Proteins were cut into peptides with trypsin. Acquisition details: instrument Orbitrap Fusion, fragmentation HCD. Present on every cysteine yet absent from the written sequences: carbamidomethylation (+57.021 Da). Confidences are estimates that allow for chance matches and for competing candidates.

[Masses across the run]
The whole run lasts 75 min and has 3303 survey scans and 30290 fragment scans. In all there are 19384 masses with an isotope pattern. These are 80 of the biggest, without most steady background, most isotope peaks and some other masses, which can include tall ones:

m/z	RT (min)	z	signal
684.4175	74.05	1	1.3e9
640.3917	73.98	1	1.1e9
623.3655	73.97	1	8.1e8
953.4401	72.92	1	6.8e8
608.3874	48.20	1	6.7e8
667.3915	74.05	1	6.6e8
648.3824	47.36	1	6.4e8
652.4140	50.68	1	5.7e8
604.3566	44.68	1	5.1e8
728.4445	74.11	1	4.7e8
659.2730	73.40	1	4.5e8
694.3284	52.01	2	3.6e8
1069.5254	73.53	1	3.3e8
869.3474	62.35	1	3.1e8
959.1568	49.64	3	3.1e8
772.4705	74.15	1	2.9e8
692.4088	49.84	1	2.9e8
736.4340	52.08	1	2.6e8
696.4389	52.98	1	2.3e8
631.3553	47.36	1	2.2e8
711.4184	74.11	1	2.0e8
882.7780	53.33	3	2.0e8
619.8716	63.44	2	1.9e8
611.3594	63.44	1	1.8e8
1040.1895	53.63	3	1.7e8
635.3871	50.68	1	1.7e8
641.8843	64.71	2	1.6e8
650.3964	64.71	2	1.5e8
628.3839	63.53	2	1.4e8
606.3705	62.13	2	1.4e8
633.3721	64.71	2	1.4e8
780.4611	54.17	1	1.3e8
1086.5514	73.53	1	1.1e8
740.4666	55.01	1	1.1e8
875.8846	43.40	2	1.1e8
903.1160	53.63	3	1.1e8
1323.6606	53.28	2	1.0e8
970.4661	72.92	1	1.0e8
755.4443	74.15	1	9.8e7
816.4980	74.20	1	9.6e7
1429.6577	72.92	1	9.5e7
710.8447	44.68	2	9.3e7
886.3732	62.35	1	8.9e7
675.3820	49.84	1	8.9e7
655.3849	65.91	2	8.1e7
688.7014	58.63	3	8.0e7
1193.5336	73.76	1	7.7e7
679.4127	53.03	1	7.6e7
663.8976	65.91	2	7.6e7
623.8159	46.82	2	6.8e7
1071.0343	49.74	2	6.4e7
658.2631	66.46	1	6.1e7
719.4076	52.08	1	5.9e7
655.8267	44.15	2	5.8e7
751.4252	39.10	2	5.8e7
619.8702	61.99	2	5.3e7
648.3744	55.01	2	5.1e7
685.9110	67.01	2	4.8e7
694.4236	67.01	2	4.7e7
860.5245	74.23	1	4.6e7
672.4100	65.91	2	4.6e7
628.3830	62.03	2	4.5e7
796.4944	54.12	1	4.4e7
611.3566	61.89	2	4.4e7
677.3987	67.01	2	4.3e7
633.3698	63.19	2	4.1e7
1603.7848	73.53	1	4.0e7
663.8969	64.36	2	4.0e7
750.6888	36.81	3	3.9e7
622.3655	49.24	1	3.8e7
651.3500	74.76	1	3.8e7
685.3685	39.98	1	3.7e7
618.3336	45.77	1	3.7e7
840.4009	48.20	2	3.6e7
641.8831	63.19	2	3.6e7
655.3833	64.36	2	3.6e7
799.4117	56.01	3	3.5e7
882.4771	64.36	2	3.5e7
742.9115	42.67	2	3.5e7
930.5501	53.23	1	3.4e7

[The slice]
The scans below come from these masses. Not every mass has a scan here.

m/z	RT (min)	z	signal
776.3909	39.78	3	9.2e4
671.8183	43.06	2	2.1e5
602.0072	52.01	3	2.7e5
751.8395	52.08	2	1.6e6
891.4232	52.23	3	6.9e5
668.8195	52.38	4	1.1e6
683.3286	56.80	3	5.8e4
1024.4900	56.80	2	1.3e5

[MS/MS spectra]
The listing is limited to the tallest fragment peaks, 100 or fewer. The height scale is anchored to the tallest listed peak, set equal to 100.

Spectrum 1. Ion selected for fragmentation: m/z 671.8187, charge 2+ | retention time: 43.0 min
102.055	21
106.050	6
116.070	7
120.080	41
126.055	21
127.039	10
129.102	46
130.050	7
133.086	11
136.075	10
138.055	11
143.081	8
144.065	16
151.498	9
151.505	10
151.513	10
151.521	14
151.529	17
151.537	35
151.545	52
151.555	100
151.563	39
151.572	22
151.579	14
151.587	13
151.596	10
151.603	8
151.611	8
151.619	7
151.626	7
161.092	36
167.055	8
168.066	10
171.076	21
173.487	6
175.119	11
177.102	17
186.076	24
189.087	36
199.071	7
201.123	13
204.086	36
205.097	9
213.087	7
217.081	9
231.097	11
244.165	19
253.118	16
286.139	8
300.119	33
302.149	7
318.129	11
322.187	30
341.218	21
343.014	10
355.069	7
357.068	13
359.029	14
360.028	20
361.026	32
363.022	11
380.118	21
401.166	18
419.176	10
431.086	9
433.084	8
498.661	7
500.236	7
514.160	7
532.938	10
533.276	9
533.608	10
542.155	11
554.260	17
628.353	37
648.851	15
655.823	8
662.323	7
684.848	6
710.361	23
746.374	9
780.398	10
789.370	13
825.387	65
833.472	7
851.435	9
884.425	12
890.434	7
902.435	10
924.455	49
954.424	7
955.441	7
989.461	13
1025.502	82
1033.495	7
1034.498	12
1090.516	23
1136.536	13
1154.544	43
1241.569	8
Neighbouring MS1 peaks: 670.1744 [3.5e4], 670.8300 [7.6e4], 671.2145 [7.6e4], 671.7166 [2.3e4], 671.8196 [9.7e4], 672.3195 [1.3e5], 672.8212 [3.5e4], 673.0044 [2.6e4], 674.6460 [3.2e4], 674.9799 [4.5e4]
Candidate peptides:
1) TSETVDRPFGFS	confident
Peak assignments: y1 at 106.050; y2 at 253.118; y5 at 554.260; y6 at 710.361; y7 at 825.387; y8 at 924.455; y9 at 1025.502; y10 at 1154.544; y11 at 1241.569; b2 at 189.087; b3 at 318.129; b4 at 419.176; b7 at 789.370; b9 at 1033.495; b10 at 1090.516; y10-H2O at 1136.536; b2-H2O at 171.076; b3-H2O at 300.119; b4-H2O at 401.166; b5-H2O at 500.236; a2 at 161.092; int(PFG) at 302.149; E immonium at 102.055; F immonium at 120.080

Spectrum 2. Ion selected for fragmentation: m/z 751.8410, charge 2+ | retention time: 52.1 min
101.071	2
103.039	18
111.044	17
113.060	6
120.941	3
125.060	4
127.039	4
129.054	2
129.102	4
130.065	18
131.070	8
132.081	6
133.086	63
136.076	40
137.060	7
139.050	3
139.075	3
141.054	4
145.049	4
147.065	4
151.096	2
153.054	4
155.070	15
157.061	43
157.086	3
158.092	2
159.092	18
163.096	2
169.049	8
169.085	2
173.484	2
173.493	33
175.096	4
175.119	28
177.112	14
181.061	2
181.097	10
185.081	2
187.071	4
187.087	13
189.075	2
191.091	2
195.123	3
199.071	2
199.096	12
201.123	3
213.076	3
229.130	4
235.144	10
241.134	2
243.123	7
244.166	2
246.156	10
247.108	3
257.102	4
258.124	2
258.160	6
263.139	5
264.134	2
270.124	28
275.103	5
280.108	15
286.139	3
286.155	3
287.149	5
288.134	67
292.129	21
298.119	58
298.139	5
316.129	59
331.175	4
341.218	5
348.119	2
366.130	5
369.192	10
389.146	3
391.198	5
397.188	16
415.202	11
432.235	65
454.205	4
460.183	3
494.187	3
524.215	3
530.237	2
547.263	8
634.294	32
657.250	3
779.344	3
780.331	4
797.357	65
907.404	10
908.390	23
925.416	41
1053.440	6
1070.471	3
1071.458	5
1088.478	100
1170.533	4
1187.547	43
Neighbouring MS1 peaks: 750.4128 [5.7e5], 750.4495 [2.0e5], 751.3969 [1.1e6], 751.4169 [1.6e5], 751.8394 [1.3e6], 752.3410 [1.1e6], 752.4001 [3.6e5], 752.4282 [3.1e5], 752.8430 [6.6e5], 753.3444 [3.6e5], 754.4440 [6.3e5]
Candidate peptides:
1) EWVYQYSDWAR	confident
Peak assignments: y1 at 175.119; y2 at 246.156; y3 at 432.235; y4 at 547.263; y5 at 634.294; y6 at 797.357; y7 at 925.416; y8 at 1088.478; y9 at 1187.547; b2 at 316.129; b3 at 415.202; y1-NH3 at 158.092; y2-NH3 at 229.130; y4-NH3 at 530.237; y6-H2O at 779.344; y6-NH3 at 780.331; y7-H2O at 907.404; y7-NH3 at 908.390; y7-H2O 2+ at 454.205; y8-H2O at 1070.471; b2-H2O at 298.119; b3-H2O at 397.188; b8-H2O at 1053.440; a2 at 288.134; int(VY-CO) at 235.144; int(WA) at 258.124; int(WV-CO) at 258.160; int(VY) at 263.139; int(YQ-CO) at 264.134; int(WV) at 286.155; int(YQ) at 292.129; int(YSD-H2O) at 348.119; int(YSD) at 366.130; int(SDW) at 389.146; int(VYQ) at 391.198; int(SDWA) at 460.183; int(QYSD) at 494.187; Q immonium at 101.071; Y immonium at 136.076; W immonium at 159.092

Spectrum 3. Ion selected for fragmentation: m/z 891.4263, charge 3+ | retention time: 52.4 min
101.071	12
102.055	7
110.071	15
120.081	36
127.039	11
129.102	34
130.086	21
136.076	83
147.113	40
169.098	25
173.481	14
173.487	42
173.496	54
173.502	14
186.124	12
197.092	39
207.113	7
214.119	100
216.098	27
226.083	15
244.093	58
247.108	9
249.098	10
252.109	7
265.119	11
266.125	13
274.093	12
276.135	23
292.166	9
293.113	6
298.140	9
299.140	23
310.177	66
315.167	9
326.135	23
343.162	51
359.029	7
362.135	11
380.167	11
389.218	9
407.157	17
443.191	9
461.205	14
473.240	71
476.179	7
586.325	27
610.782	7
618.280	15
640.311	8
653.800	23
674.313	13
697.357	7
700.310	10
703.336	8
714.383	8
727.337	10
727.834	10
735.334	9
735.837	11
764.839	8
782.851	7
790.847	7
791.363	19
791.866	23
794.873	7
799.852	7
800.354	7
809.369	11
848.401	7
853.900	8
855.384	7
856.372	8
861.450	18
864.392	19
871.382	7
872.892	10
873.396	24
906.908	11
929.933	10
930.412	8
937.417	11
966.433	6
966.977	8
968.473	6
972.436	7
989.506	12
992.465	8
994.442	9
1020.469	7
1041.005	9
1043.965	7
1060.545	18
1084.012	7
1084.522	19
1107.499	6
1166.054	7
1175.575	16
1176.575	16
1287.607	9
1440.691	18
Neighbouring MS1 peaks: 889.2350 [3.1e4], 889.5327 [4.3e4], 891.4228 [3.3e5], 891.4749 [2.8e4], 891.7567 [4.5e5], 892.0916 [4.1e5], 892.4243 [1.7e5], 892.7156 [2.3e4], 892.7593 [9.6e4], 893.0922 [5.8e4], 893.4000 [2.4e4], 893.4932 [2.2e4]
Candidate peptides:
1) VNEYSFLNHQHQDAGAFQIYYK	confident
Peak assignments: y1 at 147.113; y2 at 310.177; y3 at 473.240; y4 at 586.325; y5 at 714.383; y6 at 861.450; y8 at 989.506; y9 at 1060.545; y10 at 1175.575; y12 at 1440.691; y16 2+ at 966.977; b2 at 214.119; b3 at 343.162; b18 2+ at 1043.965; y1-H2O at 129.102; y1-NH3 at 130.086; y2-H2O at 292.166; y5-NH3 at 697.357; b2-NH3 at 197.092; b3-NH3 at 326.135; a2 at 186.124; a3 at 315.167; int(NE-CO) at 216.098; int(NE-H2O) at 226.083; int(NE) at 244.093; int(NH) at 252.109; int(EY-CO) at 265.119; int(HQ) at 266.125; int(FQ) at 276.135; int(EY) at 293.113; int(NHQ) at 380.167; int(FQI) at 389.218; int(NEY) at 407.157; Q immonium at 101.071; E immonium at 102.055; H immonium at 110.071; F immonium at 120.081; Y immonium at 136.076; y10 iso1 at 1176.575

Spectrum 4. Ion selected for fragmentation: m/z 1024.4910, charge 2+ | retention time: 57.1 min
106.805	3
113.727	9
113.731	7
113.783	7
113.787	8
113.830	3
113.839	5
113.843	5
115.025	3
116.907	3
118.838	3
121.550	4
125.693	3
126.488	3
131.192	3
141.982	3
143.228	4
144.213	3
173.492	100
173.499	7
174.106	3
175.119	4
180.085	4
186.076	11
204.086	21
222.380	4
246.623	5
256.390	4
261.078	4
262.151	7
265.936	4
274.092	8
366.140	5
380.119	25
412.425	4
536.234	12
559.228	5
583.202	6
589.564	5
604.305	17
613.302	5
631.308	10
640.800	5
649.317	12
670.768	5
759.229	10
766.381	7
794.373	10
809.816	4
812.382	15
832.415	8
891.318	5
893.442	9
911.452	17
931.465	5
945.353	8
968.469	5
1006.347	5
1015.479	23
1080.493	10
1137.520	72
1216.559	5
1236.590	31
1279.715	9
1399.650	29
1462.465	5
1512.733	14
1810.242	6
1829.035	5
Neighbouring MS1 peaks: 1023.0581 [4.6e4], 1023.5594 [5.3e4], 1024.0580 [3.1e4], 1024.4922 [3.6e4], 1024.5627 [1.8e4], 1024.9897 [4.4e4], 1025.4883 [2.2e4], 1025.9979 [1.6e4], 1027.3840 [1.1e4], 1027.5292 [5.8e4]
Candidate peptides:
1) STEAFLYVGTM[Oxidation]LDGGDLSR	confident
Peak assignments: y1 at 175.119; y2 at 262.151; y6 at 604.305; y8 at 832.415; y10 at 1080.493; y11 at 1137.520; y12 at 1236.590; y13 at 1399.650; y14 at 1512.733; b5 at 536.234; b6 at 649.317; b7 at 812.382; b8 at 911.452; b9 at 968.469; b11 at 1216.559; b6-H2O at 631.308; b7-H2O at 794.373; b8-H2O at 893.442; precursor-H2O 2+ at 1015.479

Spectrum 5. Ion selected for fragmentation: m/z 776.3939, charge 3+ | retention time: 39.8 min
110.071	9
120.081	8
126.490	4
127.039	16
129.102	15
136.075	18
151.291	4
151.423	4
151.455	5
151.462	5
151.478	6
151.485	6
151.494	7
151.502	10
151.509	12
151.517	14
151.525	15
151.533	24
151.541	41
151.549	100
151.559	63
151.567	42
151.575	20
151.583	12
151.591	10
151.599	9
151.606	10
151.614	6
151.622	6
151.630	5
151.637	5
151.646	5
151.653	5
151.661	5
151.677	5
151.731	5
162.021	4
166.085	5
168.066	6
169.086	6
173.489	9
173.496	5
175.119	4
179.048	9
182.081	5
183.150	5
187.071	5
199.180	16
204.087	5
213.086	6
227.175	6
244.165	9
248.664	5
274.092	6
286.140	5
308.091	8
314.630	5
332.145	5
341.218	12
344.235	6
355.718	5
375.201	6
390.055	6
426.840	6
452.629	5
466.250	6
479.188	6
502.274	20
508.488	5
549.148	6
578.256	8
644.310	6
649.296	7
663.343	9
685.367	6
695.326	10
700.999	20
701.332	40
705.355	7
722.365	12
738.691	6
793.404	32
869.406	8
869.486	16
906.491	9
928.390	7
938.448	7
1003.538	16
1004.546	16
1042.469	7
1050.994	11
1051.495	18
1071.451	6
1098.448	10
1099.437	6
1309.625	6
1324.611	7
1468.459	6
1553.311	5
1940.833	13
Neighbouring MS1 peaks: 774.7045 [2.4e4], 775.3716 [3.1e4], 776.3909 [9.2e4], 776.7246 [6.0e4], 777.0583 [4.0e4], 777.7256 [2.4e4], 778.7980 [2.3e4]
Candidate peptides:
1) LLPEHDVAYDGNPLAQQHGPR	probable
Peak assignments: y1 at 175.119; y4 at 466.250; y6 at 722.365; y7 at 793.404; y8 at 906.491; y9 at 1003.538; y9 2+ at 502.274; y19 2+ at 1050.994; y19 3+ at 700.999; y20 3+ at 738.691; b2 at 227.175; b6 at 705.355; b12 at 1324.611; a2 at 199.180; H immonium at 110.071; Y immonium at 136.075; y19 3+ iso1 at 701.332; y9 iso1 at 1004.546; y19 2+ iso1 at 1051.495

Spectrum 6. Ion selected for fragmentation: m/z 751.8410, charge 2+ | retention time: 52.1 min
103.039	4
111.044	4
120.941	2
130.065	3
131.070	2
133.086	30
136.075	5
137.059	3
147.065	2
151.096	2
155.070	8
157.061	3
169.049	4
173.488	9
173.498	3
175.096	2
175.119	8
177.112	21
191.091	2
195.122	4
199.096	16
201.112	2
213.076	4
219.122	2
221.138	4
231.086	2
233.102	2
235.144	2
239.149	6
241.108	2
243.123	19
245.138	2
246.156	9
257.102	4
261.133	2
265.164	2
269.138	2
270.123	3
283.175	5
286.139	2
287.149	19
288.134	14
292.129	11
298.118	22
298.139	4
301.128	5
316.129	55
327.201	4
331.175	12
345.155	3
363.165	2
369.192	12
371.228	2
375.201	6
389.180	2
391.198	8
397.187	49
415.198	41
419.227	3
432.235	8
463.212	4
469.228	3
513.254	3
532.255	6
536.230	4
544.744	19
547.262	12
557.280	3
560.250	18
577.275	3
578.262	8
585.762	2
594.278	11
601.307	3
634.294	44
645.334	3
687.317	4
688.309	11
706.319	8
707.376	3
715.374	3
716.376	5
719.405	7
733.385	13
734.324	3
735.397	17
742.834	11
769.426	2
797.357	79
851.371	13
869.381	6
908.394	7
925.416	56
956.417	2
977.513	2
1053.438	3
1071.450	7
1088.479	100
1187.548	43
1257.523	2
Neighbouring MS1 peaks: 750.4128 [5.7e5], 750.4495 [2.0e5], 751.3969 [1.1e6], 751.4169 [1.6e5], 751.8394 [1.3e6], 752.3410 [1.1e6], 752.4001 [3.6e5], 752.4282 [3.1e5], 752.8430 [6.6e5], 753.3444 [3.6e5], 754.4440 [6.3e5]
Same precursor as scan 2 and at about the same time. Recurring here: that scan's y2, y3, y4, y5, y6, y7, y8 and y9.
Candidate peptides:
1) EWVYQYSDWAR	confident
Peak assignments: y1 at 175.119; y2 at 246.156; y3 at 432.235; y4 at 547.262; y5 at 634.294; y6 at 797.357; y7 at 925.416; y7 2+ at 463.212; y8 at 1088.479; y8 2+ at 544.744; y9 at 1187.548; y9 2+ at 594.278; y10 2+ at 687.317; b2 at 316.129; b3 at 415.198; b4 at 578.262; b5 at 706.319; b6 at 869.381; b7 at 956.417; b8 at 1071.450; b9 at 1257.523; y7-NH3 at 908.394; y8-NH3 2+ at 536.230; y9-NH3 2+ at 585.762; b2-H2O at 298.118; b3-H2O at 397.187; b4-H2O at 560.250; b5-H2O at 688.309; b6-H2O at 851.371; b8-H2O at 1053.438; a2 at 288.134; precursor-H2O 2+ at 742.834; int(YQ) at 292.129; int(VYQ) at 391.198; int(WVYQ) at 577.275; Y immonium at 136.075

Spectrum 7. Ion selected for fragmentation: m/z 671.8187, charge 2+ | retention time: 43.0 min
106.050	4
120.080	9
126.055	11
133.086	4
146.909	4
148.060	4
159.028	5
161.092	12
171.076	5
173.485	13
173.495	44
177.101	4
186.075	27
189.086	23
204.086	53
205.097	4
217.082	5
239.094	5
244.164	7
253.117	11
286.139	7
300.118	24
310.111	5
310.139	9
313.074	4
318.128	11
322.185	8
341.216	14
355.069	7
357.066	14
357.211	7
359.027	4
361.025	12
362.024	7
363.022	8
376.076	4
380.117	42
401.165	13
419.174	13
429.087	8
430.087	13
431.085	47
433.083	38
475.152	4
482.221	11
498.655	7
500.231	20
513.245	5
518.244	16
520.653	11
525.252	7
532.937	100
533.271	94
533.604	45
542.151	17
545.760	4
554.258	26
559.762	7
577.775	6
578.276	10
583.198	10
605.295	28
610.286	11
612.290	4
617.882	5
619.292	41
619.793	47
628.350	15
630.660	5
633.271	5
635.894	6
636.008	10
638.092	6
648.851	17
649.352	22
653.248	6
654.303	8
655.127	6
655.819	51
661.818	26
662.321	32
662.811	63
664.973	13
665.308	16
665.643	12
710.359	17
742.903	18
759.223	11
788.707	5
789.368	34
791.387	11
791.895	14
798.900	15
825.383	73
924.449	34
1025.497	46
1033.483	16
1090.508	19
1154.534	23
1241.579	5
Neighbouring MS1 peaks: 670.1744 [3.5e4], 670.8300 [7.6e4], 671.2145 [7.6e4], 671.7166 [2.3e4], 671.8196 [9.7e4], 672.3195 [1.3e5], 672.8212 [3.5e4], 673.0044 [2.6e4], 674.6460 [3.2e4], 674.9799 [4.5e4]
Same precursor as scan 1 and at about the same time. Shared peaks include that scan's y2, y5, y6, y7, y8, y9, y10 and y11.
Candidate peptides:
1) TSETVDRPFGFS	confident
Peak assignments: y1 at 106.050; y2 at 253.117; y3 at 310.139; y5 at 554.258; y6 at 710.359; y7 at 825.383; y8 at 924.449; y9 at 1025.497; y10 at 1154.534; y10 2+ at 577.775; y11 at 1241.579; b2 at 189.086; b3 at 318.128; b4 at 419.174; b5 at 518.244; b6 at 633.271; b7 at 789.368; b9 at 1033.483; b10 at 1090.508; b10 2+ at 545.760; b11 2+ at 619.292; y11-H2O 2+ at 612.290; b2-H2O at 171.076; b3-H2O at 300.118; b4-H2O at 401.165; b5-H2O at 500.231; b11-H2O 2+ at 610.286; a2 at 161.092; precursor-H2O 2+ at 662.811; F immonium at 120.080; b11 2+ iso1 at 619.793

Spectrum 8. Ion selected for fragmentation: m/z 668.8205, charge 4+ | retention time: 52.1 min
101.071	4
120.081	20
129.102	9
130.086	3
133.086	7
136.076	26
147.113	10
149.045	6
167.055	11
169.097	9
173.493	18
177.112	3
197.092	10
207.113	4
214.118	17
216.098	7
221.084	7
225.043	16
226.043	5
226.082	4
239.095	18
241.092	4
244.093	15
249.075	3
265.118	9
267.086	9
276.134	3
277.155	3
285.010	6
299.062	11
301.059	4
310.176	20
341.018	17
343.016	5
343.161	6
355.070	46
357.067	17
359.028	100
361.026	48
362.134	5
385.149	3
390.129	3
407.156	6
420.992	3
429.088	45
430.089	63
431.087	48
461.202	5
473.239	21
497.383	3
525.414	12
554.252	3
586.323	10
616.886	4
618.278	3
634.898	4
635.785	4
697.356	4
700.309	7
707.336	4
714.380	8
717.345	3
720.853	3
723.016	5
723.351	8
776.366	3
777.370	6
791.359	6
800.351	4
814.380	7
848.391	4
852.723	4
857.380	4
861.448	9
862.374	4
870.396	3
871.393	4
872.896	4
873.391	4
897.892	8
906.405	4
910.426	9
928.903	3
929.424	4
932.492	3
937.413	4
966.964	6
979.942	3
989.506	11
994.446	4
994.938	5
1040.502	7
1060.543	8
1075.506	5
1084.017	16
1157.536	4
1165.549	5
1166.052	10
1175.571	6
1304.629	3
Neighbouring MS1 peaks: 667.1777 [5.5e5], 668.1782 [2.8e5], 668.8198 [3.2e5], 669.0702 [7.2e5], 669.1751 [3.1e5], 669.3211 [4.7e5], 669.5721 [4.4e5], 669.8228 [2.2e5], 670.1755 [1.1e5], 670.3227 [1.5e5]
Same neutral mass as scan 3, in a different charge state and at about the same time. The peaks in common include scan 3's y3, y4, y5, y6, y8, y9, y10 and y16 2+.
Candidate peptides:
1) VNEYSFLNHQHQDAGAFQIYYK	confident
Peak assignments: y1 at 147.113; y2 at 310.176; y3 at 473.239; y4 at 586.323; y5 at 714.380; y6 at 861.448; y7 at 932.492; y8 at 989.506; y9 at 1060.543; y10 at 1175.571; y12 2+ at 720.853; y15 2+ at 910.426; y16 2+ at 966.964; y17 2+ at 1040.502; y18 2+ at 1084.017; y18 3+ at 723.016; y19 2+ at 1165.549; y19 3+ at 777.370; b2 at 214.118; b3 at 343.161; b16 2+ at 906.405; b17 2+ at 979.942; y1-H2O at 129.102; y1-NH3 at 130.086; y5-NH3 at 697.356; y13-NH3 2+ at 776.366; y18-NH3 2+ at 1075.506; b2-NH3 at 197.092; b15-NH3 2+ at 862.374; b16-NH3 2+ at 897.892; int(DAG) at 244.093; int(GAF) at 276.134; int(NEY) at 407.156; Q immonium at 101.071; F immonium at 120.081; Y immonium at 136.076; y18 3+ iso1 at 723.351; y19 2+ iso1 at 1166.052

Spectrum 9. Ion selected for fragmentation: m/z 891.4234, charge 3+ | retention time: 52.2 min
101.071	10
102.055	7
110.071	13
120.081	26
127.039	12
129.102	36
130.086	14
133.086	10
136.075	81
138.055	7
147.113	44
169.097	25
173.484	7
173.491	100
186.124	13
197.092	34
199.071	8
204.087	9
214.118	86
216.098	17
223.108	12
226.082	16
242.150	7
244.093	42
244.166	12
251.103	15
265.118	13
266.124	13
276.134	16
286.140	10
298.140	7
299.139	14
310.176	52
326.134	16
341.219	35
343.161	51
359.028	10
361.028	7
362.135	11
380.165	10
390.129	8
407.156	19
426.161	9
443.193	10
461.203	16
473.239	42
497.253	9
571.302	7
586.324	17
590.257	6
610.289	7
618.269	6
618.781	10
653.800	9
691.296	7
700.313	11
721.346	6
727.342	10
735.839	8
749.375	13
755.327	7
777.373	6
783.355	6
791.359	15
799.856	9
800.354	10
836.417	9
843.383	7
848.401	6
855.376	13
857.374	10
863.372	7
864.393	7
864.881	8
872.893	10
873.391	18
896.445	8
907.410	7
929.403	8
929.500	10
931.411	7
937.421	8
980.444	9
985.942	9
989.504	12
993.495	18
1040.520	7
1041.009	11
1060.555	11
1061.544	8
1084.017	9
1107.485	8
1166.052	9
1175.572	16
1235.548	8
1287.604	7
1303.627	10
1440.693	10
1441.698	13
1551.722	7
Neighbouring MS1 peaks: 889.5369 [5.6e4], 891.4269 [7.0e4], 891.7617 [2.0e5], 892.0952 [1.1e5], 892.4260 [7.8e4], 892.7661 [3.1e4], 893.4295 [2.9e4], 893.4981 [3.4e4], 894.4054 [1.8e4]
The same neutral mass as scan 8, in a different charge state and at about the same time. Shared peaks include scan 8's y2, y3, y4, y8, y9, y10, y18 2+ and y19 3+.
Candidate peptides:
1) VNEYSFLNHQHQDAGAFQIYYK	confident
Peak assignments: y1 at 147.113; y2 at 310.176; y3 at 473.239; y4 at 586.324; y8 at 989.504; y9 at 1060.555; y10 at 1175.572; y11 at 1303.627; y12 at 1440.693; y18 2+ at 1084.017; y19 3+ at 777.373; b2 at 214.118; b3 at 343.161; y1-H2O at 129.102; y1-NH3 at 130.086; y13-NH3 at 1551.722; b2-NH3 at 197.092; b3-NH3 at 326.134; a2 at 186.124; int(DAG) at 244.093; int(GAF) at 276.134; int(NHQ) at 380.165; int(NEY) at 407.156; Q immonium at 101.071; E immonium at 102.055; H immonium at 110.071; F immonium at 120.081; Y immonium at 136.075; y12 iso1 at 1441.698

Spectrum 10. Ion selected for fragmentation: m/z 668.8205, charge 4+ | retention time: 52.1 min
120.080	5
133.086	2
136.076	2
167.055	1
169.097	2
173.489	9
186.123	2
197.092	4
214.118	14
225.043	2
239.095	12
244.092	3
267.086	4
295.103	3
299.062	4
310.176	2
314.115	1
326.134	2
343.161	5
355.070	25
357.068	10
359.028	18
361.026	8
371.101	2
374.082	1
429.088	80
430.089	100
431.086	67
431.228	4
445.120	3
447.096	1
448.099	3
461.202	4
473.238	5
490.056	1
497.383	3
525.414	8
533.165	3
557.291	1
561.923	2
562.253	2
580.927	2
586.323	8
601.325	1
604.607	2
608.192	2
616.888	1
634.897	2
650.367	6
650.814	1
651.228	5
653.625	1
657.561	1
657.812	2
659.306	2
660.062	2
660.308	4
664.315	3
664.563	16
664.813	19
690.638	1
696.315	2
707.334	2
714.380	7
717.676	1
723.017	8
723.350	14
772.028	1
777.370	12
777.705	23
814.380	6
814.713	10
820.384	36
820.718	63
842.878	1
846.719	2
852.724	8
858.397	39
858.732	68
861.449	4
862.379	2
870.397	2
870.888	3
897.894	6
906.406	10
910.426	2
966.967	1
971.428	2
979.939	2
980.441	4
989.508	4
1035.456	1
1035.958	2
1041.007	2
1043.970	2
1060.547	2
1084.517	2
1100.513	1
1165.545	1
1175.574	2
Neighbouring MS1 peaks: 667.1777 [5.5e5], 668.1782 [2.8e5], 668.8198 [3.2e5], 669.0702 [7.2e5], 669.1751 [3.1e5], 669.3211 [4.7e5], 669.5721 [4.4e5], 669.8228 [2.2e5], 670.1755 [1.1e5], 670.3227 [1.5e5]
The same precursor as scan 8 and at about the same time. Shared peaks include that scan's y8, y9, y10, y15 2+, y16 2+, y18 3+, y19 2+ and y19 3+.
Candidate peptides:
1) VNEYSFLNHQHQDAGAFQIYYK	confident
Peak assignments: y2 at 310.176; y3 at 473.238; y4 at 586.323; y5 at 714.380; y6 at 861.449; y6 2+ at 431.228; y8 at 989.508; y9 at 1060.547; y10 at 1175.574; y15 2+ at 910.426; y16 2+ at 966.967; y18 3+ at 723.017; y19 2+ at 1165.545; y19 3+ at 777.370; y20 3+ at 820.384; y21 3+ at 858.397; b2 at 214.118; b3 at 343.161; b14 3+ at 561.923; b15 2+ at 870.888; b15 3+ at 580.927; b16 2+ at 906.406; b16 3+ at 604.607; b17 2+ at 979.939; b17 3+ at 653.625; b18 2+ at 1043.970; b18 3+ at 696.315; b19 2+ at 1100.513; b2-NH3 at 197.092; b3-NH3 at 326.134; b15-NH3 2+ at 862.379; b16-NH3 2+ at 897.894; b17-NH3 2+ at 971.428; b18-NH3 2+ at 1035.456; a2 at 186.123; precursor-H2O 4+ at 664.315; precursor-NH3 4+ at 664.563; int(DAG) at 244.092; F immonium at 120.080; Y immonium at 136.076; b14 3+ iso1 at 562.253; precursor-NH3 4+ iso1 at 664.813; y18 3+ iso1 at 723.350; y19 3+ iso1 at 777.705; y20 3+ iso1 at 820.718; y21 3+ iso1 at 858.732; b17 2+ iso1 at 980.441; b18-NH3 2+ iso1 at 1035.958

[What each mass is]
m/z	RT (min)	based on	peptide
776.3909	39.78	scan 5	LLPEHDVAYDGNPLAQQHGPR
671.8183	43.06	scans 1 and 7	TSETVDRPFGFS
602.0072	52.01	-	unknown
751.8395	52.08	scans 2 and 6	EWVYQYSDWAR
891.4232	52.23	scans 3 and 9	VNEYSFLNHQHQDAGAFQIYYK
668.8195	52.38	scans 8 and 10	VNEYSFLNHQHQDAGAFQIYYK
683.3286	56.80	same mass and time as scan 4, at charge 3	STEAFLYVGTM[Oxidation]LDGGDLSR
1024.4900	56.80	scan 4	STEAFLYVGTM[Oxidation]LDGGDLSR